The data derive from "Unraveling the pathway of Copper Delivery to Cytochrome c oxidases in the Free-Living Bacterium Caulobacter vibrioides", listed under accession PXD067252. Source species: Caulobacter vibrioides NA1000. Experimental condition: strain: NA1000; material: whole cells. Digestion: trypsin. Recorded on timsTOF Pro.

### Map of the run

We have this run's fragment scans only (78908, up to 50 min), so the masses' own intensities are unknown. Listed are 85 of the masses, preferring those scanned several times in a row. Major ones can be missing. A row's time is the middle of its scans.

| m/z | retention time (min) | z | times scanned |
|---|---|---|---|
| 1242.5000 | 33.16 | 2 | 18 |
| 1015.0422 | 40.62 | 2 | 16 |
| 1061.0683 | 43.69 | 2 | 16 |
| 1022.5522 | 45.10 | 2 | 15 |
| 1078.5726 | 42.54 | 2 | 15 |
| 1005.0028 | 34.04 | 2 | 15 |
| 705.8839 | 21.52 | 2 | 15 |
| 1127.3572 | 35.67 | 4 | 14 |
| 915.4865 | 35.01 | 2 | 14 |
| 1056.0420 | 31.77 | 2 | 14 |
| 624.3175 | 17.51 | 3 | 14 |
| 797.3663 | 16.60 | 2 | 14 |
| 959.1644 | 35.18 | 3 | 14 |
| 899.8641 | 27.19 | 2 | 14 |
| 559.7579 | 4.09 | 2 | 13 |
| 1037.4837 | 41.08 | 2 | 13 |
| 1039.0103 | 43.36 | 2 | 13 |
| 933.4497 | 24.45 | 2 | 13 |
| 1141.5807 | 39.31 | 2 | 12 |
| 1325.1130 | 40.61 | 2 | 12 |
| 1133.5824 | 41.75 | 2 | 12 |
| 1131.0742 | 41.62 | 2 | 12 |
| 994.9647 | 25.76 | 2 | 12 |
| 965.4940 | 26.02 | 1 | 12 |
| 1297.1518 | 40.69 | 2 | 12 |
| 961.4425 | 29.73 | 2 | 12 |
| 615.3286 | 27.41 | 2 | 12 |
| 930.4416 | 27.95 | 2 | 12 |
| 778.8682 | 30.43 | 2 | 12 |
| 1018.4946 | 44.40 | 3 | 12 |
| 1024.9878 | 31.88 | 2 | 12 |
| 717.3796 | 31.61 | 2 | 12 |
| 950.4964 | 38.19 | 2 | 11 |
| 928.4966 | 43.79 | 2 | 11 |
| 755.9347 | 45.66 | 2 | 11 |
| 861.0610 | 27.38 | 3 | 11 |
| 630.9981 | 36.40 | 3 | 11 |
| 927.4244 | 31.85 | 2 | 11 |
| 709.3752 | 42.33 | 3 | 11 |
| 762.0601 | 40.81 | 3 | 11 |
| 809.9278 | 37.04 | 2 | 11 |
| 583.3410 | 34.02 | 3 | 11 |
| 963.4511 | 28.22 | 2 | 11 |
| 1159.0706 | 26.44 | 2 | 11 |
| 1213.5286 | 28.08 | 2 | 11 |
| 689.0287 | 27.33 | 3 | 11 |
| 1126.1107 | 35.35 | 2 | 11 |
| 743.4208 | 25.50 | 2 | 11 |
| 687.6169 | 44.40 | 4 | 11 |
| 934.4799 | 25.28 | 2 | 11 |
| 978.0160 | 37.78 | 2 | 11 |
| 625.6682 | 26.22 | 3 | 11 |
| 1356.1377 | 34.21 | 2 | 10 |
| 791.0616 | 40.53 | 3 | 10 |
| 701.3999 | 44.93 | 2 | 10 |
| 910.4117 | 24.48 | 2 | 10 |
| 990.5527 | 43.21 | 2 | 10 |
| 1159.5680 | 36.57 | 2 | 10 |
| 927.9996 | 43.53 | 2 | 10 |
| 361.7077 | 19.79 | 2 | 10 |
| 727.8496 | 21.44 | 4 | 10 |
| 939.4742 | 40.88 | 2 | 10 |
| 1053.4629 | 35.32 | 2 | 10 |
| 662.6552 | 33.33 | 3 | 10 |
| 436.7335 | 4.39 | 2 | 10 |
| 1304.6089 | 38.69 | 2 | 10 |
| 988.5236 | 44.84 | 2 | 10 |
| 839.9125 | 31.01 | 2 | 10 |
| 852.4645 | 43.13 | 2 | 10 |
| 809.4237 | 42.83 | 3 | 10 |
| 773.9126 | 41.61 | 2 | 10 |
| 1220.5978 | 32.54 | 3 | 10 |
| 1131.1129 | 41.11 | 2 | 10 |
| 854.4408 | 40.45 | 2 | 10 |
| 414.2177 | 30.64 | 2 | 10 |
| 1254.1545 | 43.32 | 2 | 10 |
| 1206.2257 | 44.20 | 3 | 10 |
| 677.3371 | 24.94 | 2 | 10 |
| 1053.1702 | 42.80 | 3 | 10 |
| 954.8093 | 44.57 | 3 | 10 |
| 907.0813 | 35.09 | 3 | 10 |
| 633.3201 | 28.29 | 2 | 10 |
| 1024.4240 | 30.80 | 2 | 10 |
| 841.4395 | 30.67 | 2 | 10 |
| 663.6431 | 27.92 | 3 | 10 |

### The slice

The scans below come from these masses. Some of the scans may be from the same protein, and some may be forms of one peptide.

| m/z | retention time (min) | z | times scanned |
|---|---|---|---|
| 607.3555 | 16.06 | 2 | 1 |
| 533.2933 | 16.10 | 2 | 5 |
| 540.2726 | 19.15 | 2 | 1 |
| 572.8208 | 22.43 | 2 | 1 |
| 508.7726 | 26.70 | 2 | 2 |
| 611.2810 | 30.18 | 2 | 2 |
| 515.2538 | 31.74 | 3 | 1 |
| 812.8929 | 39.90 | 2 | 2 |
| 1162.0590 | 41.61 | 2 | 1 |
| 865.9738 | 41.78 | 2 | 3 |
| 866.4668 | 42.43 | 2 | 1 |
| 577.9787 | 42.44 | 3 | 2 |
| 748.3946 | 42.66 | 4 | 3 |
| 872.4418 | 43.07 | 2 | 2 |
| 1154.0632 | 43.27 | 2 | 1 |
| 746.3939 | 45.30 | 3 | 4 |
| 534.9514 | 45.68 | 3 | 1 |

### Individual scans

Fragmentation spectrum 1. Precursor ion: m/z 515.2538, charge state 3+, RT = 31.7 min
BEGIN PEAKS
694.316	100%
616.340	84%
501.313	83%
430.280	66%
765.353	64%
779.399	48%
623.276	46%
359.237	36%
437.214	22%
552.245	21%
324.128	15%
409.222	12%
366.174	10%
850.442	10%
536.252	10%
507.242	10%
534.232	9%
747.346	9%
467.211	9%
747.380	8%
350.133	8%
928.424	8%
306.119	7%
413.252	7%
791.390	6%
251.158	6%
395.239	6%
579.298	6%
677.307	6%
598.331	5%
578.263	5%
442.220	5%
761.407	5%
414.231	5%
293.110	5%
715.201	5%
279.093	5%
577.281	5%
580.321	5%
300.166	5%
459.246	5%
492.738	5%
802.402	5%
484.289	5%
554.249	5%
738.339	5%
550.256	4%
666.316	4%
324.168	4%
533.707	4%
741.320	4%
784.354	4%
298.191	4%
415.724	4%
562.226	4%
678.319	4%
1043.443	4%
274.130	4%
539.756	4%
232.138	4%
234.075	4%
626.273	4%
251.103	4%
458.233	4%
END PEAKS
Candidates: {"DAHIDAAAYDAALAR": "almost certain, 99%"}
From: Acetyl-coenzyme A synthetase (acsA, Q9A2I0)
Assigned peaks:
BEGIN PEAKS
694.316	100% [b7]
616.340	84% [y6]
501.313	83% [y5]
430.280	66% [y4]
765.353	64% [b8]
779.399	48% [y7]
623.276	46% [b6]
359.237	36% [y3]
437.214	22% [b4]
552.245	21% [b5]
324.128	15% [b3]
409.222	12% [a4]
366.174	10% [internal HID]
850.442	10% [y8]
536.252	10% [unassigned]
507.242	10% [unassigned]
534.232	9% [b5-18]
747.346	9% [b8-18]
467.211	9% [unassigned]
747.380	8% [unassigned]
350.133	8% [internal AYD]
928.424	8% [b9]
306.119	7% [b3-18]
413.252	7% [y4-17]
791.390	6% [unassigned]
251.158	6% [y5^2]
395.239	6% [unassigned]
579.298	6% [unassigned]
677.307	6% [unassigned]
598.331	5% [y6-18]
578.263	5% [unassigned]
442.220	5% [unassigned]
761.407	5% [unassigned]
414.231	5% [unassigned]
293.110	5% [unassigned]
715.201	5% [unassigned]
279.093	5% [unassigned]
577.281	5% [unassigned]
580.321	5% [unassigned]
300.166	5% [y6-17^2]
459.246	5% [unassigned]
492.738	5% [unassigned]
802.402	5% [unassigned]
484.289	5% [y5-17]
554.249	5% [unassigned]
738.339	5% [unassigned]
550.256	4% [unassigned]
666.316	4% [a7]
324.168	4% [unassigned]
533.707	4% [unassigned]
741.320	4% [unassigned]
784.354	4% [unassigned]
298.191	4% [unassigned]
415.724	4% [unassigned]
562.226	4% [unassigned]
678.319	4% [unassigned]
1043.443	4% [b10]
274.130	4% [unassigned]
539.756	4% [unassigned]
232.138	4% [unassigned]
234.075	4% [unassigned]
626.273	4% [unassigned]
251.103	4% [unassigned]
458.233	4% [unassigned]
END PEAKS

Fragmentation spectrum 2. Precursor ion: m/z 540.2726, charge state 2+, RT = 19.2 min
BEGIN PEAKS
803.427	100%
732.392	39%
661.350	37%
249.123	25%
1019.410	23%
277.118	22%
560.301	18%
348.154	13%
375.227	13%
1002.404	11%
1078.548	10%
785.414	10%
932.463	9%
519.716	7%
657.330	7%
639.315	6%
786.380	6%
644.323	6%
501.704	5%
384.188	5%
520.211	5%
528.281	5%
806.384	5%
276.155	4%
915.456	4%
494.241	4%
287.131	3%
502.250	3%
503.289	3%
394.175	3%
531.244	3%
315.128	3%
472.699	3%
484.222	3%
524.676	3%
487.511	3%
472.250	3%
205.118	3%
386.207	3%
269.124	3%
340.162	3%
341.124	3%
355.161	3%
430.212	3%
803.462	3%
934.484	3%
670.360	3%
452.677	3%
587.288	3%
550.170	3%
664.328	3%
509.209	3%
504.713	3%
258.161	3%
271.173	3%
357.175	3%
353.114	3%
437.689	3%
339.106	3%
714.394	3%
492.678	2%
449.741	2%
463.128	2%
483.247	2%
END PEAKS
Candidates: {"FQ(deam)AATGQVEK": "almost certain, 99%"}
From: Large ribosomal subunit protein uL29 (rpmC, B8H4E2)
Assigned peaks:
BEGIN PEAKS
803.427	100% [y8]
732.392	39% [y7]
661.350	37% [y6]
249.123	25% [a2]
1019.410	23% [unassigned]
277.118	22% [b2]
560.301	18% [y5]
348.154	13% [b3]
375.227	13% [y3]
1002.404	11% [unassigned]
1078.548	10% [unassigned]
785.414	10% [y8-18]
932.463	9% [y9]
519.716	7% [unassigned]
657.330	7% [unassigned]
639.315	6% [unassigned]
786.380	6% [b8-18]
644.323	6% [y6-17]
501.704	5% [unassigned]
384.188	5% [unassigned]
520.211	5% [unassigned]
528.281	5% [unassigned]
806.384	5% [unassigned]
276.155	4% [y2]
915.456	4% [y9-17]
494.241	4% [unassigned]
287.131	3% [unassigned]
502.250	3% [unassigned]
503.289	3% [y4]
394.175	3% [unassigned]
531.244	3% [unassigned]
315.128	3% [unassigned]
472.699	3% [unassigned]
484.222	3% [unassigned]
524.676	3% [unassigned]
487.511	3% [unassigned]
472.250	3% [unassigned]
205.118	3% [unassigned]
386.207	3% [unassigned]
269.124	3% [unassigned]
340.162	3% [unassigned]
341.124	3% [unassigned]
355.161	3% [unassigned]
430.212	3% [unassigned]
803.462	3% [unassigned]
934.484	3% [unassigned]
670.360	3% [unassigned]
452.677	3% [unassigned]
587.288	3% [unassigned]
550.170	3% [unassigned]
664.328	3% [unassigned]
509.209	3% [unassigned]
504.713	3% [unassigned]
258.161	3% [unassigned]
271.173	3% [unassigned]
357.175	3% [internal QVE]
353.114	3% [unassigned]
437.689	3% [unassigned]
339.106	3% [unassigned]
714.394	3% [unassigned]
492.678	2% [unassigned]
449.741	2% [unassigned]
463.128	2% [unassigned]
483.247	2% [unassigned]
END PEAKS

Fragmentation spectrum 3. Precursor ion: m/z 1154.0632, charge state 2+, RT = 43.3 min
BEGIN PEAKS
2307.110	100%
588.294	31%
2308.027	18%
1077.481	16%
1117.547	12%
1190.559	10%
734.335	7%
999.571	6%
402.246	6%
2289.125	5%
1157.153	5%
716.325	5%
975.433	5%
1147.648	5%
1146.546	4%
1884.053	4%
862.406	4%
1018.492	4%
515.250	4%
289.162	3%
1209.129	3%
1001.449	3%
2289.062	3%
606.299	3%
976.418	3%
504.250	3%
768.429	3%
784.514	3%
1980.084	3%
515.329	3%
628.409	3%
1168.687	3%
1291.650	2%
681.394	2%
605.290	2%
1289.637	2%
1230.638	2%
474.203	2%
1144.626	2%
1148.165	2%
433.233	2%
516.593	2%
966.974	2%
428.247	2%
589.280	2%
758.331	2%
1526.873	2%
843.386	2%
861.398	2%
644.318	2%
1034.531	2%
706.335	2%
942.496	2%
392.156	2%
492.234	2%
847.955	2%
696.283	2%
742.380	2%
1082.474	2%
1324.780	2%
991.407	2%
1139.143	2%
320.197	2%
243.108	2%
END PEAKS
Candidates: {"FLDGATEGNLVITDSWPGQMR": "highly likely, 90%"}
From: Acetyl-coenzyme A synthetase (acsA, Q9A2I0)
Assigned peaks:
BEGIN PEAKS
2307.110	100% [precursor]
588.294	31% [y5]
2308.027	18% [unassigned]
1077.481	16% [y9]
1117.547	12% [b11]
1190.559	10% [y10]
734.335	7% [b7]
999.571	6% [unassigned]
402.246	6% [unassigned]
2289.125	5% [unassigned]
1157.153	5% [unassigned]
716.325	5% [b7-18]
975.433	5% [unassigned]
1147.648	5% [unassigned]
1146.546	4% [unassigned]
1884.053	4% [unassigned]
862.406	4% [unassigned]
1018.492	4% [b10]
515.250	4% [unassigned]
289.162	3% [unassigned]
1209.129	3% [unassigned]
1001.449	3% [b10-17]
2289.062	3% [unassigned]
606.299	3% [unassigned]
976.418	3% [y8]
504.250	3% [b5]
768.429	3% [unassigned]
784.514	3% [unassigned]
1980.084	3% [unassigned]
515.329	3% [unassigned]
628.409	3% [unassigned]
1168.687	3% [unassigned]
1291.650	2% [unassigned]
681.394	2% [unassigned]
605.290	2% [b6]
1289.637	2% [y11]
1230.638	2% [b12]
474.203	2% [unassigned]
1144.626	2% [unassigned]
1148.165	2% [unassigned]
433.233	2% [unassigned]
516.593	2% [unassigned]
966.974	2% [unassigned]
428.247	2% [unassigned]
589.280	2% [unassigned]
758.331	2% [unassigned]
1526.873	2% [unassigned]
843.386	2% [y7-18]
861.398	2% [y7]
644.318	2% [unassigned]
1034.531	2% [unassigned]
706.335	2% [unassigned]
942.496	2% [unassigned]
392.156	2% [unassigned]
492.234	2% [unassigned]
847.955	2% [unassigned]
696.283	2% [unassigned]
742.380	2% [unassigned]
1082.474	2% [unassigned]
1324.780	2% [unassigned]
991.407	2% [unassigned]
1139.143	2% [unassigned]
320.197	2% [unassigned]
243.108	2% [unassigned]
END PEAKS

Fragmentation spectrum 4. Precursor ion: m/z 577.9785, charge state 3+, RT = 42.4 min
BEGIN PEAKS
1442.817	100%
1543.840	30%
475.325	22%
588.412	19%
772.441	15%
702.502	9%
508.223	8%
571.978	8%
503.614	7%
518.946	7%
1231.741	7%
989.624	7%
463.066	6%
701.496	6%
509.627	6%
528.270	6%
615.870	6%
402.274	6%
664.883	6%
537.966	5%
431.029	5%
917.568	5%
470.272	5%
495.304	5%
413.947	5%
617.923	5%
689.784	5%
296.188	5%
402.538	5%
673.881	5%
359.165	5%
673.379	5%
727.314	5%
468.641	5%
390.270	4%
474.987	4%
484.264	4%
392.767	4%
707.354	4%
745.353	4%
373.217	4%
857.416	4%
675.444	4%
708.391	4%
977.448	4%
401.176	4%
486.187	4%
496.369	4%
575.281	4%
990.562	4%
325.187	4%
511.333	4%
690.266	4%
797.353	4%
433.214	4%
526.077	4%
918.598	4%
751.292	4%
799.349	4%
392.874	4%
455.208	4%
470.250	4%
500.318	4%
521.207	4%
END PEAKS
Candidates: {"GMTPDQ(deam)LADTLISLKK": "highly likely, 90%"}
From: Large ribosomal subunit protein uL29 (rpmC, B8H4E2)
Assigned peaks:
BEGIN PEAKS
1442.817	100% [y13]
1543.840	30% [y14]
475.325	22% [y4]
588.412	19% [y5]
772.441	15% [y14^2]
702.502	9% [unassigned]
508.223	8% [unassigned]
571.978	8% [precursor-18^3]
503.614	7% [unassigned]
518.946	7% [unassigned]
1231.741	7% [unassigned]
989.624	7% [unassigned]
463.066	6% [unassigned]
701.496	6% [y6]
509.627	6% [unassigned]
528.270	6% [unassigned]
615.870	6% [y11^2]
402.274	6% [unassigned]
664.883	6% [unassigned]
537.966	5% [unassigned]
431.029	5% [unassigned]
917.568	5% [y8]
470.272	5% [unassigned]
495.304	5% [unassigned]
413.947	5% [unassigned]
617.923	5% [unassigned]
689.784	5% [unassigned]
296.188	5% [unassigned]
402.538	5% [unassigned]
673.881	5% [y12^2 iso1]
359.165	5% [unassigned]
673.379	5% [y12^2]
727.314	5% [unassigned]
468.641	5% [unassigned]
390.270	4% [unassigned]
474.987	4% [unassigned]
484.264	4% [unassigned]
392.767	4% [y7-18^2]
707.354	4% [unassigned]
745.353	4% [unassigned]
373.217	4% [unassigned]
857.416	4% [unassigned]
675.444	4% [unassigned]
708.391	4% [unassigned]
977.448	4% [unassigned]
401.176	4% [unassigned]
486.187	4% [unassigned]
496.369	4% [unassigned]
575.281	4% [unassigned]
990.562	4% [unassigned]
325.187	4% [unassigned]
511.333	4% [unassigned]
690.266	4% [unassigned]
797.353	4% [b8-18]
433.214	4% [unassigned]
526.077	4% [unassigned]
918.598	4% [unassigned]
751.292	4% [unassigned]
799.349	4% [unassigned]
392.874	4% [unassigned]
455.208	4% [unassigned]
470.250	4% [unassigned]
500.318	4% [unassigned]
521.207	4% [unassigned]
END PEAKS

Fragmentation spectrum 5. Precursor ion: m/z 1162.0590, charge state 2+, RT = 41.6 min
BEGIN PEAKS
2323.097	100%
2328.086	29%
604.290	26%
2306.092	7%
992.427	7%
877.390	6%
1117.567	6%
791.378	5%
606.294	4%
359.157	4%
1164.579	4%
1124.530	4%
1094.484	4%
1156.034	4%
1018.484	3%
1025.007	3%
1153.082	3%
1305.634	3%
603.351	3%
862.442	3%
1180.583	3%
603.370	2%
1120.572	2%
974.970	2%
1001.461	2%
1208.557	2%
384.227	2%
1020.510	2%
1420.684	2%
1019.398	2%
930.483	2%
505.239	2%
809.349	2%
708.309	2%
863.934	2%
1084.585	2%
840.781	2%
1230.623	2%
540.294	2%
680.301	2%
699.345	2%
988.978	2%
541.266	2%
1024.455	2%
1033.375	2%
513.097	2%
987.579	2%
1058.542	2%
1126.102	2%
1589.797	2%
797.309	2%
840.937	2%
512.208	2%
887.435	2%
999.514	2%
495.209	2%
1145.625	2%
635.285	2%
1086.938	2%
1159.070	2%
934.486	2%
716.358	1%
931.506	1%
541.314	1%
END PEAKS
Relative to scan 3, the neutral mass is about 15.99 Da heavier. Shared peaks include scan 3's b10, b11 and b12. Moved by the same mass: scan 3's y5 to 604.290, y7 to 877.390, y8 to 992.427, y11 to 1305.634.
Candidates: {"FLDGATEGNLVITDSWPGQM(ox)R": "highly likely, 90%"}
From: Acetyl-coenzyme A synthetase (acsA, Q9A2I0)
Assigned peaks:
BEGIN PEAKS
2323.097	100% [precursor]
2328.086	29% [unassigned]
604.290	26% [y5]
2306.092	7% [unassigned]
992.427	7% [y8]
877.390	6% [y7]
1117.567	6% [b11]
791.378	5% [unassigned]
606.294	4% [unassigned]
359.157	4% [unassigned]
1164.579	4% [unassigned]
1124.530	4% [unassigned]
1094.484	4% [unassigned]
1156.034	4% [unassigned]
1018.484	3% [b10]
1025.007	3% [unassigned]
1153.082	3% [unassigned]
1305.634	3% [y11]
603.351	3% [unassigned]
862.442	3% [unassigned]
1180.583	3% [unassigned]
603.370	2% [unassigned]
1120.572	2% [unassigned]
974.970	2% [unassigned]
1001.461	2% [b10-17]
1208.557	2% [unassigned]
384.227	2% [unassigned]
1020.510	2% [unassigned]
1420.684	2% [unassigned]
1019.398	2% [unassigned]
930.483	2% [unassigned]
505.239	2% [unassigned]
809.349	2% [unassigned]
708.309	2% [unassigned]
863.934	2% [unassigned]
1084.585	2% [unassigned]
840.781	2% [unassigned]
1230.623	2% [b12]
540.294	2% [y5-64]
680.301	2% [unassigned]
699.345	2% [unassigned]
988.978	2% [unassigned]
541.266	2% [unassigned]
1024.455	2% [unassigned]
1033.375	2% [unassigned]
513.097	2% [unassigned]
987.579	2% [unassigned]
1058.542	2% [unassigned]
1126.102	2% [unassigned]
1589.797	2% [y14]
797.309	2% [unassigned]
840.937	2% [unassigned]
512.208	2% [unassigned]
887.435	2% [unassigned]
999.514	2% [unassigned]
495.209	2% [unassigned]
1145.625	2% [unassigned]
635.285	2% [unassigned]
1086.938	2% [unassigned]
1159.070	2% [unassigned]
934.486	2% [unassigned]
716.358	1% [unassigned]
931.506	1% [unassigned]
541.314	1% [unassigned]
END PEAKS

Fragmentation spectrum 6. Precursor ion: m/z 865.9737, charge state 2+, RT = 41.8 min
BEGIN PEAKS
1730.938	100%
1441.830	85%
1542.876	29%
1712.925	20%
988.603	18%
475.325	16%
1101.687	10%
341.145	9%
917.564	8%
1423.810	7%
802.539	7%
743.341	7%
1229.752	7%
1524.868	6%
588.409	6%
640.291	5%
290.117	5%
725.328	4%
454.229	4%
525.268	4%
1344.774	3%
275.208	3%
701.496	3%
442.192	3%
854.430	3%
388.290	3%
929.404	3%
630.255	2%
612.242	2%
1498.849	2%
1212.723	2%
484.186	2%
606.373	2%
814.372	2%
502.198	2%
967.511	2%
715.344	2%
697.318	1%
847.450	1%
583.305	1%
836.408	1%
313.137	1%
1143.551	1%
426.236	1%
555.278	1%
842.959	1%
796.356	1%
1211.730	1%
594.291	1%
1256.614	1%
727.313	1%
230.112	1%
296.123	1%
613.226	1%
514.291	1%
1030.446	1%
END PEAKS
Against scan 4, this peptide measures about 0.98 Da lighter. Shared peaks include scan 4's y4, y5, y6 and y8. Shifted by that mass: scan 4's y13 to 1441.830, y14 to 1542.876.
Candidates: {"GMTPDQLADTLISLKK": "almost certain, 99%"}
From: Large ribosomal subunit protein uL29 (rpmC, B8H4E2)
Assigned peaks:
BEGIN PEAKS
1730.938	100% [precursor]
1441.830	85% [y13]
1542.876	29% [y14]
1712.925	20% [unassigned]
988.603	18% [y9]
475.325	16% [y4]
1101.687	10% [y10]
341.145	9% [internal PDQ]
917.564	8% [y8]
1423.810	7% [y13-18]
802.539	7% [y7]
743.341	7% [b7]
1229.752	7% [y11]
1524.868	6% [y14-18]
588.409	6% [y5]
640.291	5% [internal PDQLAD]
290.117	5% [b3]
725.328	4% [b7-18]
454.229	4% [internal PDQL]
525.268	4% [internal PDQLA]
1344.774	3% [y12]
275.208	3% [y2]
701.496	3% [y6]
442.192	3% [internal TPDQ]
854.430	3% [unassigned]
388.290	3% [y3]
929.404	3% [b9]
630.255	2% [b6]
612.242	2% [b6-18]
1498.849	2% [unassigned]
1212.723	2% [y11-17]
484.186	2% [b5-18]
606.373	2% [y11-18^2]
814.372	2% [b8]
502.198	2% [b5]
967.511	2% [unassigned]
715.344	2% [a7]
697.318	1% [unassigned]
847.450	1% [unassigned]
583.305	1% [unassigned]
836.408	1% [unassigned]
313.137	1% [unassigned]
1143.551	1% [unassigned]
426.236	1% [unassigned]
555.278	1% [unassigned]
842.959	1% [unassigned]
796.356	1% [unassigned]
1211.730	1% [y11-18]
594.291	1% [unassigned]
1256.614	1% [b12]
727.313	1% [unassigned]
230.112	1% [unassigned]
296.123	1% [unassigned]
613.226	1% [b6-17]
514.291	1% [unassigned]
1030.446	1% [b10]
END PEAKS

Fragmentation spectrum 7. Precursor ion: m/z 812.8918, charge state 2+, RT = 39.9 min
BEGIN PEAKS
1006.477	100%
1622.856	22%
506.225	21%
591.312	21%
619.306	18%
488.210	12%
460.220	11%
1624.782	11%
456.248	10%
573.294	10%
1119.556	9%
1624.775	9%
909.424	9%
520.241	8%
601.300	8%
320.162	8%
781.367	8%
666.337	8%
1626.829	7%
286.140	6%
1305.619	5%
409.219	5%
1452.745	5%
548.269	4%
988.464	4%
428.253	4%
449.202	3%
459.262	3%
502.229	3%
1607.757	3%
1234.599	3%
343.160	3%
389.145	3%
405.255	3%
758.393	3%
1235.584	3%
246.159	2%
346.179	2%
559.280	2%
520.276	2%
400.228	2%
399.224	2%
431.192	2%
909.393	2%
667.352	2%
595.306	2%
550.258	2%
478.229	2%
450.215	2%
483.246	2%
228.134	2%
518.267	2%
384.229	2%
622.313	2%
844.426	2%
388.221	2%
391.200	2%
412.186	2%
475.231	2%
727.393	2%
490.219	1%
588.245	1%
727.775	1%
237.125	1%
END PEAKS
Candidates: {"YGVADLPGADAWYAR": "almost certain, 99%"}
From: WecE-family cell wall biogenesis enzyme (CCNA_00234, A0A0H3C5G4)
Assigned peaks:
BEGIN PEAKS
1006.477	100% [y9]
1622.856	22% [unassigned]
506.225	21% [b5]
591.312	21% [a6]
619.306	18% [b6]
488.210	12% [b5-18]
460.220	11% [unassigned]
1624.782	11% [precursor]
456.248	10% [unassigned]
573.294	10% [unassigned]
1119.556	9% [y10]
1624.775	9% [unassigned]
909.424	9% [y8]
520.241	8% [unassigned]
601.300	8% [b6-18]
320.162	8% [b3]
781.367	8% [y6]
666.337	8% [y5]
1626.829	7% [unassigned]
286.140	6% [internal VAD]
1305.619	5% [y12]
409.219	5% [y3]
1452.745	5% [unassigned]
548.269	4% [unassigned]
988.464	4% [y9-18]
428.253	4% [unassigned]
449.202	3% [unassigned]
459.262	3% [unassigned]
502.229	3% [unassigned]
1607.757	3% [unassigned]
1234.599	3% [y11]
343.160	3% [internal GVAD]
389.145	3% [unassigned]
405.255	3% [unassigned]
758.393	3% [unassigned]
1235.584	3% [unassigned]
246.159	2% [y2]
346.179	2% [unassigned]
559.280	2% [unassigned]
520.276	2% [unassigned]
400.228	2% [unassigned]
399.224	2% [internal VADL]
431.192	2% [unassigned]
909.393	2% [unassigned]
667.352	2% [unassigned]
595.306	2% [y4]
550.258	2% [unassigned]
478.229	2% [a5]
450.215	2% [unassigned]
483.246	2% [unassigned]
228.134	2% [internal GVA]
518.267	2% [unassigned]
384.229	2% [unassigned]
622.313	2% [unassigned]
844.426	2% [b9]
388.221	2% [unassigned]
391.200	2% [b4]
412.186	2% [internal PGADA]
475.231	2% [unassigned]
727.393	2% [unassigned]
490.219	1% [unassigned]
588.245	1% [unassigned]
727.775	1% [unassigned]
237.125	1% [unassigned]
END PEAKS

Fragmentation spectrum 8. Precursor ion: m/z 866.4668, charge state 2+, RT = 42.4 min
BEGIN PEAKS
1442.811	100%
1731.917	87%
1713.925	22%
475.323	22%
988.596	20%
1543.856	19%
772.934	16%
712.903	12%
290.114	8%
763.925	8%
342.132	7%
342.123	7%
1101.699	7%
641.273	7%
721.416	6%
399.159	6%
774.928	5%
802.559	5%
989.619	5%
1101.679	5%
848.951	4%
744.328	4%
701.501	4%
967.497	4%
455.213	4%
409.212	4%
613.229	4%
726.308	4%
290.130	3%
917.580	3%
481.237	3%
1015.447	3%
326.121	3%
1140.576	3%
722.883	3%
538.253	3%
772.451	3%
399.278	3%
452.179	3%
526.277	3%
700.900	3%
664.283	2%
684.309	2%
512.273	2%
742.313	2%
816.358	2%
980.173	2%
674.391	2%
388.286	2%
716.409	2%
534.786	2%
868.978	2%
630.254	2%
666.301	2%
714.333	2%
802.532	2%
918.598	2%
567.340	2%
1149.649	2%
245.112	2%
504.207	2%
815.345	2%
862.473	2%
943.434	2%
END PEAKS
Same neutral mass as scan 4, in a different charge state and at about the same time. Shared peaks include scan 4's y4, y6, y8, y13 and y14.
Candidates: {"GMTPDQ(deam)LADTLISLKK": "highly likely, 95%"}
From: Large ribosomal subunit protein uL29 (rpmC, B8H4E2)
Assigned peaks:
BEGIN PEAKS
1442.811	100% [y13]
1731.917	87% [precursor]
1713.925	22% [unassigned]
475.323	22% [y4]
988.596	20% [y9]
1543.856	19% [y14]
772.934	16% [unassigned]
712.903	12% [y13-18^2]
290.114	8% [b3]
763.925	8% [y14-17^2]
342.132	7% [unassigned]
342.123	7% [unassigned]
1101.699	7% [unassigned]
641.273	7% [internal PDQ(deam)LAD]
721.416	6% [unassigned]
399.159	6% [unassigned]
774.928	5% [unassigned]
802.559	5% [unassigned]
989.619	5% [unassigned]
1101.679	5% [y10]
848.951	4% [unassigned]
744.328	4% [b7]
701.501	4% [y6]
967.497	4% [unassigned]
455.213	4% [internal PDQ(deam)L]
409.212	4% [unassigned]
613.229	4% [b6-18]
726.308	4% [b7-18]
290.130	3% [unassigned]
917.580	3% [y8]
481.237	3% [unassigned]
1015.447	3% [unassigned]
326.121	3% [unassigned]
1140.576	3% [unassigned]
722.883	3% [unassigned]
538.253	3% [unassigned]
772.451	3% [unassigned]
399.278	3% [unassigned]
452.179	3% [unassigned]
526.277	3% [unassigned]
700.900	3% [unassigned]
664.283	2% [unassigned]
684.309	2% [unassigned]
512.273	2% [unassigned]
742.313	2% [unassigned]
816.358	2% [unassigned]
980.173	2% [unassigned]
674.391	2% [unassigned]
388.286	2% [y3]
716.409	2% [unassigned]
534.786	2% [unassigned]
868.978	2% [unassigned]
630.254	2% [unassigned]
666.301	2% [unassigned]
714.333	2% [unassigned]
802.532	2% [y7]
918.598	2% [unassigned]
567.340	2% [unassigned]
1149.649	2% [unassigned]
245.112	2% [unassigned]
504.207	2% [unassigned]
815.345	2% [b8]
862.473	2% [unassigned]
943.434	2% [unassigned]
END PEAKS

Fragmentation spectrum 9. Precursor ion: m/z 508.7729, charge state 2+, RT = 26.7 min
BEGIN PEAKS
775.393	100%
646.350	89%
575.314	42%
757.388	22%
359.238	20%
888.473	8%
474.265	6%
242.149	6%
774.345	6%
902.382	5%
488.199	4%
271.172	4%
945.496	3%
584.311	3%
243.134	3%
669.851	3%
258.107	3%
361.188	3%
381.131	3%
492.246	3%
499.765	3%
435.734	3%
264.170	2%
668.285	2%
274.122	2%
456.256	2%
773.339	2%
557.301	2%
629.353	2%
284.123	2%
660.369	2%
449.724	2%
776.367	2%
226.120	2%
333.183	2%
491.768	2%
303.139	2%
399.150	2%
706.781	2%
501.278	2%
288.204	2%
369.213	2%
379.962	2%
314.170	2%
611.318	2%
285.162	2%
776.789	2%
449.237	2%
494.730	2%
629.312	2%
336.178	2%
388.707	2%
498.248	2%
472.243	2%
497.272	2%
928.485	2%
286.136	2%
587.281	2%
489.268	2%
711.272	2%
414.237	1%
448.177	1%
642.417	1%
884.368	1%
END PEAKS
Candidates: {"AGIEATDALR": "almost certain, 99%"}
From: Acetyl-coenzyme A synthetase (acsA, Q9A2I0)
Assigned peaks:
BEGIN PEAKS
775.393	100% [y7]
646.350	89% [y6]
575.314	42% [y5]
757.388	22% [y7-18]
359.238	20% [y3]
888.473	8% [y8]
474.265	6% [y4]
242.149	6% [b3]
774.345	6% [unassigned]
902.382	5% [unassigned]
488.199	4% [unassigned]
271.172	4% [unassigned]
945.496	3% [y9]
584.311	3% [unassigned]
243.134	3% [internal IE]
669.851	3% [unassigned]
258.107	3% [unassigned]
361.188	3% [unassigned]
381.131	3% [unassigned]
492.246	3% [unassigned]
499.765	3% [precursor-18^2]
435.734	3% [y8-18^2]
264.170	2% [unassigned]
668.285	2% [unassigned]
274.122	2% [unassigned]
456.256	2% [y4-18]
773.339	2% [unassigned]
557.301	2% [y5-18]
629.353	2% [unassigned]
284.123	2% [unassigned]
660.369	2% [unassigned]
449.724	2% [unassigned]
776.367	2% [unassigned]
226.120	2% [unassigned]
333.183	2% [unassigned]
491.768	2% [unassigned]
303.139	2% [unassigned]
399.150	2% [unassigned]
706.781	2% [unassigned]
501.278	2% [unassigned]
288.204	2% [y2]
369.213	2% [unassigned]
379.962	2% [unassigned]
314.170	2% [internal IEA]
611.318	2% [unassigned]
285.162	2% [unassigned]
776.789	2% [unassigned]
449.237	2% [unassigned]
494.730	2% [unassigned]
629.312	2% [unassigned]
336.178	2% [unassigned]
388.707	2% [unassigned]
498.248	2% [unassigned]
472.243	2% [unassigned]
497.272	2% [unassigned]
928.485	2% [unassigned]
286.136	2% [unassigned]
587.281	2% [unassigned]
489.268	2% [unassigned]
711.272	2% [unassigned]
414.237	1% [unassigned]
448.177	1% [unassigned]
642.417	1% [unassigned]
884.368	1% [unassigned]
END PEAKS

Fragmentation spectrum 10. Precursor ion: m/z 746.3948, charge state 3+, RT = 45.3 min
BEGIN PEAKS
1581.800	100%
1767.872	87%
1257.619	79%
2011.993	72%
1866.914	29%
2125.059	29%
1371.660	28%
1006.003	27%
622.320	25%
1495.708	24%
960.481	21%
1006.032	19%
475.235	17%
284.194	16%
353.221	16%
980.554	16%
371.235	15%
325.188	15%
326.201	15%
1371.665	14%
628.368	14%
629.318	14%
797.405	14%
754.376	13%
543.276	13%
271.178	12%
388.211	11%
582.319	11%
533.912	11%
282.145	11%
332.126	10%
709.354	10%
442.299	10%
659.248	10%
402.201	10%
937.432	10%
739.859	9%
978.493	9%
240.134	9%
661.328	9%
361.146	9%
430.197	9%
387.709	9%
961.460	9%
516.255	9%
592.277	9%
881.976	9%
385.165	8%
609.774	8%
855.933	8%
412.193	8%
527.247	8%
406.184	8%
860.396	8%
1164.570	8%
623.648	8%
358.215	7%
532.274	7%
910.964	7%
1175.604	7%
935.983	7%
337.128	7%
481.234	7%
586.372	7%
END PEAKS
Candidates: {"LLGSVGEPINPEAWLWYHR": "about even, 45%", "ILGSVGEPINPEAWLWYHR": "about even, 45%"}
From: Acetyl-coenzyme A synthetase (acsA, Q9A2I0)
Assigned peaks (first sequence):
BEGIN PEAKS
1581.800	100% [y12]
1767.872	87% [y14]
1257.619	79% [y9]
2011.993	72% [unassigned]
1866.914	29% [y15]
2125.059	29% [unassigned]
1371.660	28% [y10]
1006.003	27% [y17^2]
622.320	25% [internal PINPEA]
1495.708	24% [unassigned]
960.481	21% [y6]
1006.032	19% [unassigned]
475.235	17% [y3]
284.194	16% [b3]
353.221	16% [b4-18]
980.554	16% [b10]
371.235	15% [b4]
325.188	15% [internal PIN]
326.201	15% [unassigned]
1371.665	14% [unassigned]
628.368	14% [unassigned]
629.318	14% [y9^2]
797.405	14% [unassigned]
754.376	13% [unassigned]
543.276	13% [unassigned]
271.178	12% [unassigned]
388.211	11% [unassigned]
582.319	11% [unassigned]
533.912	11% [unassigned]
282.145	11% [unassigned]
332.126	10% [unassigned]
709.354	10% [unassigned]
442.299	10% [unassigned]
659.248	10% [unassigned]
402.201	10% [unassigned]
937.432	10% [unassigned]
739.859	9% [unassigned]
978.493	9% [unassigned]
240.134	9% [unassigned]
661.328	9% [y4]
361.146	9% [unassigned]
430.197	9% [unassigned]
387.709	9% [y5^2]
961.460	9% [unassigned]
516.255	9% [y7^2]
592.277	9% [unassigned]
881.976	9% [unassigned]
385.165	8% [unassigned]
609.774	8% [unassigned]
855.933	8% [y13^2]
412.193	8% [unassigned]
527.247	8% [unassigned]
406.184	8% [unassigned]
860.396	8% [unassigned]
1164.570	8% [unassigned]
623.648	8% [unassigned]
358.215	7% [unassigned]
532.274	7% [unassigned]
910.964	7% [unassigned]
1175.604	7% [unassigned]
935.983	7% [unassigned]
337.128	7% [unassigned]
481.234	7% [unassigned]
586.372	7% [unassigned]
END PEAKS

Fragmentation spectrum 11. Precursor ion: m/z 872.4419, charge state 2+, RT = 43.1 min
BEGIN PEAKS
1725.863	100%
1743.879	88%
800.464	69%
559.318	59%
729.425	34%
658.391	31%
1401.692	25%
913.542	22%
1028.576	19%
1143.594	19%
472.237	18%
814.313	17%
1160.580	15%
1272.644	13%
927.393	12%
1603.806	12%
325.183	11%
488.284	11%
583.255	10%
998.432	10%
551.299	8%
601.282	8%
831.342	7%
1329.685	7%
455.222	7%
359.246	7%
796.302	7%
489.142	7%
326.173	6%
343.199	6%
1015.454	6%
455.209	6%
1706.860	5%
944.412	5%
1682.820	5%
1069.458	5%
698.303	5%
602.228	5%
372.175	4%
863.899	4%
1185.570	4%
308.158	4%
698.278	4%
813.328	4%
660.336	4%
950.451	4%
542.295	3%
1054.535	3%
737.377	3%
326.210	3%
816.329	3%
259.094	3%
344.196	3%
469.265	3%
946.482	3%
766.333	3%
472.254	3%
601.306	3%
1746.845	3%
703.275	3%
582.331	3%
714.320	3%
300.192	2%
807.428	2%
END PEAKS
Candidates: {"QTIEEDDIAAVAEALR": "almost certain, 99%"}
From: WecE-family cell wall biogenesis enzyme (CCNA_00234, A0A0H3C5G4)
Assigned peaks:
BEGIN PEAKS
1725.863	100% [unassigned]
1743.879	88% [precursor]
800.464	69% [y8]
559.318	59% [y5]
729.425	34% [y7]
658.391	31% [y6]
1401.692	25% [y13]
913.542	22% [y9]
1028.576	19% [y10]
1143.594	19% [y11]
472.237	18% [b4]
814.313	17% [b7-17]
1160.580	15% [unassigned]
1272.644	13% [y12]
927.393	12% [b8-17]
1603.806	12% [unassigned]
325.183	11% [b3-18]
488.284	11% [y4]
583.255	10% [unassigned]
998.432	10% [b9-17]
551.299	8% [unassigned]
601.282	8% [b5]
831.342	7% [b7]
1329.685	7% [unassigned]
455.222	7% [unassigned]
359.246	7% [y3]
796.302	7% [unassigned]
489.142	7% [unassigned]
326.173	6% [b3-17]
343.199	6% [b3]
1015.454	6% [b9]
455.209	6% [b4-17]
1706.860	5% [unassigned]
944.412	5% [b8]
1682.820	5% [unassigned]
1069.458	5% [b10-17]
698.303	5% [b6-18]
602.228	5% [unassigned]
372.175	4% [internal IEE]
863.899	4% [unassigned]
1185.570	4% [b11]
308.158	4% [unassigned]
698.278	4% [unassigned]
813.328	4% [b7-18]
660.336	4% [unassigned]
950.451	4% [unassigned]
542.295	3% [y5-17]
1054.535	3% [unassigned]
737.377	3% [unassigned]
326.210	3% [unassigned]
816.329	3% [unassigned]
259.094	3% [internal EE]
344.196	3% [unassigned]
469.265	3% [unassigned]
946.482	3% [unassigned]
766.333	3% [unassigned]
472.254	3% [unassigned]
601.306	3% [unassigned]
1746.845	3% [unassigned]
703.275	3% [unassigned]
582.331	3% [unassigned]
714.320	3% [unassigned]
300.192	2% [unassigned]
807.428	2% [unassigned]
END PEAKS

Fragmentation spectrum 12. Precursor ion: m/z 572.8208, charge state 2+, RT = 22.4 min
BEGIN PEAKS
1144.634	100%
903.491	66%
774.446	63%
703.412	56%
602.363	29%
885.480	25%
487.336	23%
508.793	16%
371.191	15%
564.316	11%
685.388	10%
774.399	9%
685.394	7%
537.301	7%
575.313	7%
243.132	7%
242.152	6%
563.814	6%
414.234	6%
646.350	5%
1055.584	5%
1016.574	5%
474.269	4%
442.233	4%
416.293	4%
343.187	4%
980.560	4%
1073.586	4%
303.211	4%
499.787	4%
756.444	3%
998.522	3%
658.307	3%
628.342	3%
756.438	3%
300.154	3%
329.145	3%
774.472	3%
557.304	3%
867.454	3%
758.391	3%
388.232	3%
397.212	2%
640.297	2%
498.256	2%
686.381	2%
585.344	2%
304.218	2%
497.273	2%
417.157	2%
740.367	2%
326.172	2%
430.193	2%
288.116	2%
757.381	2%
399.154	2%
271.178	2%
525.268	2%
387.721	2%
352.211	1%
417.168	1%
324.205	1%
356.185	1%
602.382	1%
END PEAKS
Relative to scan 9, this peptide measures about 128.10 Da heavier. Recurring here: that scan's b3. Moved by the same mass: scan 9's y2 to 416.293 (y3 here), y3 to 487.336 (y4 here), y4 to 602.363 (y5 here), y5 to 703.412 (y6 here), y6 to 774.446 (y7 here).
Candidates: {"AGIEATDALRK": "almost certain, 99%"}
From: Acetyl-coenzyme A synthetase (acsA, Q9A2I0)
Assigned peaks:
BEGIN PEAKS
1144.634	100% [precursor]
903.491	66% [y8]
774.446	63% [y7]
703.412	56% [y6]
602.363	29% [y5]
885.480	25% [y8-18]
487.336	23% [y4]
508.793	16% [y9^2]
371.191	15% [b4]
564.316	11% [precursor-17^2]
685.388	10% [unassigned]
774.399	9% [unassigned]
685.394	7% [y6-18]
537.301	7% [y10^2]
575.313	7% [unassigned]
243.132	7% [internal IE]
242.152	6% [b3]
563.814	6% [precursor-18^2]
414.234	6% [a5]
646.350	5% [unassigned]
1055.584	5% [y10-18]
1016.574	5% [y9]
474.269	4% [unassigned]
442.233	4% [b5]
416.293	4% [y3]
343.187	4% [unassigned]
980.560	4% [unassigned]
1073.586	4% [y10]
303.211	4% [y2]
499.787	4% [y9-18^2]
756.444	3% [unassigned]
998.522	3% [b10]
658.307	3% [b7]
628.342	3% [unassigned]
756.438	3% [y7-18]
300.154	3% [internal GIE]
329.145	3% [unassigned]
774.472	3% [unassigned]
557.304	3% [unassigned]
867.454	3% [unassigned]
758.391	3% [unassigned]
388.232	3% [unassigned]
397.212	2% [unassigned]
640.297	2% [b7-18]
498.256	2% [unassigned]
686.381	2% [y6-17]
585.344	2% [y5-17]
304.218	2% [unassigned]
497.273	2% [unassigned]
417.157	2% [unassigned]
740.367	2% [unassigned]
326.172	2% [unassigned]
430.193	2% [unassigned]
288.116	2% [unassigned]
757.381	2% [unassigned]
399.154	2% [unassigned]
271.178	2% [unassigned]
525.268	2% [b6-18]
387.721	2% [y7^2]
352.211	1% [y6^2]
417.168	1% [unassigned]
324.205	1% [unassigned]
356.185	1% [unassigned]
602.382	1% [unassigned]
END PEAKS

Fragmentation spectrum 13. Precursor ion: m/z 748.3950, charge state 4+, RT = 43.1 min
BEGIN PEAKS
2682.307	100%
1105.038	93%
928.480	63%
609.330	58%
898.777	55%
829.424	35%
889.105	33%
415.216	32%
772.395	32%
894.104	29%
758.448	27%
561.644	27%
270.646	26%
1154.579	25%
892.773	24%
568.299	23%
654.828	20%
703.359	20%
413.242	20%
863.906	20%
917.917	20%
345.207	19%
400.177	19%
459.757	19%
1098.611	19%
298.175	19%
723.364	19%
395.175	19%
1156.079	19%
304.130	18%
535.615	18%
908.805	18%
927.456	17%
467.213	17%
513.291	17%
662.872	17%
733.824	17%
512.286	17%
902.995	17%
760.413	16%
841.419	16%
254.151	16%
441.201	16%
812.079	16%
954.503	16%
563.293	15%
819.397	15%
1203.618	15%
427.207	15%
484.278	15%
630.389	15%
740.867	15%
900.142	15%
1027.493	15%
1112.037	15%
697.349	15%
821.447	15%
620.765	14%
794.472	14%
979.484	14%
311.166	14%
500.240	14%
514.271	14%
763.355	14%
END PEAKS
Candidates: {"LGTAEIESALVAHETVAEAAVVGYPHDIK": "highly likely, 90%"}
From: Acetyl-coenzyme A synthetase (acsA, Q9A2I0)
Assigned peaks:
BEGIN PEAKS
2682.307	100% [unassigned]
1105.038	93% [unassigned]
928.480	63% [y8]
609.330	58% [y5]
898.777	55% [unassigned]
829.424	35% [y7]
889.105	33% [unassigned]
415.216	32% [y7^2]
772.395	32% [y6]
894.104	29% [unassigned]
758.448	27% [unassigned]
561.644	27% [unassigned]
270.646	26% [unassigned]
1154.579	25% [unassigned]
892.773	24% [unassigned]
568.299	23% [unassigned]
654.828	20% [unassigned]
703.359	20% [unassigned]
413.242	20% [unassigned]
863.906	20% [unassigned]
917.917	20% [unassigned]
345.207	19% [unassigned]
400.177	19% [unassigned]
459.757	19% [unassigned]
1098.611	19% [y10]
298.175	19% [unassigned]
723.364	19% [unassigned]
395.175	19% [unassigned]
1156.079	19% [unassigned]
304.130	18% [unassigned]
535.615	18% [unassigned]
908.805	18% [unassigned]
927.456	17% [unassigned]
467.213	17% [unassigned]
513.291	17% [unassigned]
662.872	17% [unassigned]
733.824	17% [unassigned]
512.286	17% [y4]
902.995	17% [unassigned]
760.413	16% [unassigned]
841.419	16% [y16-17^2]
254.151	16% [b3-18]
441.201	16% [unassigned]
812.079	16% [unassigned]
954.503	16% [unassigned]
563.293	15% [unassigned]
819.397	15% [unassigned]
1203.618	15% [y23^2]
427.207	15% [unassigned]
484.278	15% [unassigned]
630.389	15% [unassigned]
740.867	15% [unassigned]
900.142	15% [unassigned]
1027.493	15% [unassigned]
1112.037	15% [unassigned]
697.349	15% [unassigned]
821.447	15% [unassigned]
620.765	14% [unassigned]
794.472	14% [unassigned]
979.484	14% [unassigned]
311.166	14% [unassigned]
500.240	14% [unassigned]
514.271	14% [unassigned]
763.355	14% [unassigned]
END PEAKS

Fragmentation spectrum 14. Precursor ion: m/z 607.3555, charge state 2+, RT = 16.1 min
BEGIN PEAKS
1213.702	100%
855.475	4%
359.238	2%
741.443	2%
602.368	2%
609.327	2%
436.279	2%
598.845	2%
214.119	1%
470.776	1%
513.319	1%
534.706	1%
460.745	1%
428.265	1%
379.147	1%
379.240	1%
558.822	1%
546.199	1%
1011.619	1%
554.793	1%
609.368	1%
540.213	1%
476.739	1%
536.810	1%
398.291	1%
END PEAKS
Candidates: {"VNEIRKDIAR": "highly likely, 90%"}
From: Large ribosomal subunit protein uL29 (rpmC, B8H4E2)
Assigned peaks:
BEGIN PEAKS
1213.702	100% [precursor]
855.475	4% [b7]
359.238	2% [y3]
741.443	2% [y6-17]
602.368	2% [y5]
609.327	2% [unassigned]
436.279	2% [y7^2]
598.845	2% [precursor-17^2]
214.119	1% [b2]
470.776	1% [unassigned]
513.319	1% [unassigned]
534.706	1% [unassigned]
460.745	1% [unassigned]
428.265	1% [unassigned]
379.147	1% [unassigned]
379.240	1% [unassigned]
558.822	1% [unassigned]
546.199	1% [unassigned]
1011.619	1% [unassigned]
554.793	1% [unassigned]
609.368	1% [unassigned]
540.213	1% [unassigned]
476.739	1% [unassigned]
536.810	1% [unassigned]
398.291	1% [unassigned]
END PEAKS

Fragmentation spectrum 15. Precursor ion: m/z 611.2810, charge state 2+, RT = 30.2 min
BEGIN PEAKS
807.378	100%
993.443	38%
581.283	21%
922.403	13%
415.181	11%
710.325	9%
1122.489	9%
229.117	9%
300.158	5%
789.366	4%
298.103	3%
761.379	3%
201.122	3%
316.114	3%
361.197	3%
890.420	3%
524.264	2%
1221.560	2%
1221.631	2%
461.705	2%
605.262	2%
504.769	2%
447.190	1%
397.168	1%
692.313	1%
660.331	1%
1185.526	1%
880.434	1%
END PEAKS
Candidates: {"VEADPEGYWR": "almost certain, 99%"}
From: Acetyl-coenzyme A synthetase (acsA, Q9A2I0)
Assigned peaks:
BEGIN PEAKS
807.378	100% [y6]
993.443	38% [y8]
581.283	21% [y4]
922.403	13% [y7]
415.181	11% [b4]
710.325	9% [y5]
1122.489	9% [y9]
229.117	9% [b2]
300.158	5% [b3]
789.366	4% [y6-18]
298.103	3% [internal EAD-18]
761.379	3% [unassigned]
201.122	3% [a2]
316.114	3% [internal EAD]
361.197	3% [y2]
890.420	3% [unassigned]
524.264	2% [y3]
1221.560	2% [precursor]
1221.631	2% [unassigned]
461.705	2% [y7^2]
605.262	2% [unassigned]
504.769	2% [unassigned]
447.190	1% [internal PEGY]
397.168	1% [b4-18]
692.313	1% [y5-18]
660.331	1% [unassigned]
1185.526	1% [unassigned]
880.434	1% [unassigned]
END PEAKS

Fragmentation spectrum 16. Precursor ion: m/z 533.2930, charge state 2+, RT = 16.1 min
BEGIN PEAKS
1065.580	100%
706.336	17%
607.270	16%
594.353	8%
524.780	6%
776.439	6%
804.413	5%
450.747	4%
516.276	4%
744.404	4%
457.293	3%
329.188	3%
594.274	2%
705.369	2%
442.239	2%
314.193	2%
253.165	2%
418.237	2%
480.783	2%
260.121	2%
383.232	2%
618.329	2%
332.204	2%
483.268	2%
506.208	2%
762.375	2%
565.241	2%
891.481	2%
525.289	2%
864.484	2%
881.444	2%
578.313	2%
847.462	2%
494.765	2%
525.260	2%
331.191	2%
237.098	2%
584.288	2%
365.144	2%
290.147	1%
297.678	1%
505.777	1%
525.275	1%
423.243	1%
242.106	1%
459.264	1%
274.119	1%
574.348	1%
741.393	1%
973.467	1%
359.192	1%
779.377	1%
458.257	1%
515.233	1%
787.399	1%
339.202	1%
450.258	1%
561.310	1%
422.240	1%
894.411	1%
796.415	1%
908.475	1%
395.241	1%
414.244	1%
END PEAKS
Candidates: {"YLRQSKDR": "about even, 50%"}
From: Chemotaxis protein methyltransferase (CA606_06385, A0A290MIW5), if the peptide is right
Assigned peaks:
BEGIN PEAKS
1065.580	100% [precursor]
706.336	17% [unassigned]
607.270	16% [unassigned]
594.353	8% [unassigned]
524.780	6% [precursor-17^2]
776.439	6% [b6]
804.413	5% [unassigned]
450.747	4% [unassigned]
516.276	4% [unassigned]
744.404	4% [unassigned]
457.293	3% [unassigned]
329.188	3% [unassigned]
594.274	2% [unassigned]
705.369	2% [unassigned]
442.239	2% [unassigned]
314.193	2% [unassigned]
253.165	2% [unassigned]
418.237	2% [y3]
480.783	2% [unassigned]
260.121	2% [unassigned]
383.232	2% [unassigned]
618.329	2% [unassigned]
332.204	2% [unassigned]
483.268	2% [unassigned]
506.208	2% [unassigned]
762.375	2% [unassigned]
565.241	2% [unassigned]
891.481	2% [b7]
525.289	2% [unassigned]
864.484	2% [unassigned]
881.444	2% [unassigned]
578.313	2% [unassigned]
847.462	2% [unassigned]
494.765	2% [unassigned]
525.260	2% [unassigned]
331.191	2% [unassigned]
237.098	2% [unassigned]
584.288	2% [unassigned]
365.144	2% [unassigned]
290.147	1% [y2]
297.678	1% [unassigned]
505.777	1% [unassigned]
525.275	1% [unassigned]
423.243	1% [unassigned]
242.106	1% [unassigned]
459.264	1% [unassigned]
274.119	1% [unassigned]
574.348	1% [unassigned]
741.393	1% [unassigned]
973.467	1% [unassigned]
359.192	1% [unassigned]
779.377	1% [unassigned]
458.257	1% [unassigned]
515.233	1% [unassigned]
787.399	1% [unassigned]
339.202	1% [unassigned]
450.258	1% [unassigned]
561.310	1% [b4]
422.240	1% [unassigned]
894.411	1% [unassigned]
796.415	1% [unassigned]
908.475	1% [unassigned]
395.241	1% [unassigned]
414.244	1% [unassigned]
END PEAKS
Probable co-eluting peptide: TGTVVTTDDR (2+, m/z 532.76): b3 260.121, b4 359.192, b5 458.257, y5 607.270, y6 706.336

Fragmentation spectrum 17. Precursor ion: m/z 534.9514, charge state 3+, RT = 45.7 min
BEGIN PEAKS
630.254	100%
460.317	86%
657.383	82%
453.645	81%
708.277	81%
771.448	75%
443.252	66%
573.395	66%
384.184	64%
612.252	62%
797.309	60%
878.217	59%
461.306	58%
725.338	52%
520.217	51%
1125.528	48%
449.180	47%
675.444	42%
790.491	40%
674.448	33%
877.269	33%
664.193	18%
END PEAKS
Relative to scan 6, this peptide measures about 128.10 Da lighter. The peaks in common include scan 6's b6. Shifted by that mass: scan 6's y5 to 460.317 (y4 here), y6 to 573.395 (y5 here), y7 to 674.448 (y6 here).
Candidates: {"GMTPDQLADTLISLK": "highly likely, 90%"}
From: Large ribosomal subunit protein uL29 (rpmC, B8H4E2)
Assigned peaks:
BEGIN PEAKS
630.254	100% [b6]
460.317	86% [y4]
657.383	82% [unassigned]
453.645	81% [unassigned]
708.277	81% [unassigned]
771.448	75% [y7-18]
443.252	66% [internal DTLI]
573.395	66% [y5]
384.184	64% [unassigned]
612.252	62% [b6-18]
797.309	60% [unassigned]
878.217	59% [unassigned]
461.306	58% [unassigned]
725.338	52% [b7-18]
520.217	51% [unassigned]
1125.528	48% [b11-18]
449.180	47% [unassigned]
675.444	42% [unassigned]
790.491	40% [unassigned]
674.448	33% [y6]
877.269	33% [unassigned]
664.193	18% [unassigned]
END PEAKS

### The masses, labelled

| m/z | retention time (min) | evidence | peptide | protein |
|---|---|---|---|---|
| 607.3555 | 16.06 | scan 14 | VNEIRKDIAR | rpmC |
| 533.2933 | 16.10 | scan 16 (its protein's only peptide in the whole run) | YLRQSKDR (uncertain) | Chemotaxis protein methyltransferase (A0A290MIW5), if the peptide is right (rests on one peptide) |
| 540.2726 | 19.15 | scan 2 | FQ(deam)AATGQVEK | rpmC |
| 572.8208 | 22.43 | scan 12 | AGIEATDALRK | acsA |
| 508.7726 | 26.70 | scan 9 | AGIEATDALR | acsA |
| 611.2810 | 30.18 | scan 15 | VEADPEGYWR | acsA |
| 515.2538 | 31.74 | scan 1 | DAHIDAAAYDAALAR | acsA |
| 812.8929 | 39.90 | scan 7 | YGVADLPGADAWYAR | WecE-family cell wall biogenesis enzyme (A0A0H3C5G4) |
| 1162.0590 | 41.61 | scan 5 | FLDGATEGNLVITDSWPGQM(ox)R | acsA |
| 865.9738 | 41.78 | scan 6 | GMTPDQLADTLISLKK | rpmC |
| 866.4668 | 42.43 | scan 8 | GMTPDQ(deam)LADTLISLKK | rpmC |
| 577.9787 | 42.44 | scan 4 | GMTPDQ(deam)LADTLISLKK | rpmC |
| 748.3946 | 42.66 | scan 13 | LGTAEIESALVAHETVAEAAVVGYPHDIK | acsA |
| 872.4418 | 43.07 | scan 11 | QTIEEDDIAAVAEALR | WecE-family cell wall biogenesis enzyme (A0A0H3C5G4) |
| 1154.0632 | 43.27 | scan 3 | FLDGATEGNLVITDSWPGQMR | acsA |
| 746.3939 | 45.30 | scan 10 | LLGSVGEPINPEAWLWYHR (I or L uncertain) | acsA |
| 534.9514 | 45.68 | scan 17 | GMTPDQLADTLISLK | rpmC |

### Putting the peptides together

- Scans 1, 3, 5, 9, 10, 12, 13 and 15: 7 peptides of Acetyl-coenzyme A synthetase (acsA, Q9A2I0). These scans cover residues 17-41, 381-399, 454-474, 526-554 and 566-576 of its 647 residues.
- Scans 2, 4, 6, 8, 14 and 17: 4 peptides of Large ribosomal subunit protein uL29 (rpmC, B8H4E2). These scans cover residues 8-23, 30-39 and 43-52 of its 63 residues.
- Scans 7 and 11: 2 peptides of WecE-family cell wall biogenesis enzyme (CCNA_00234, A0A0H3C5G4). These scans cover residues 11-26 and 345-359 of its 386 residues.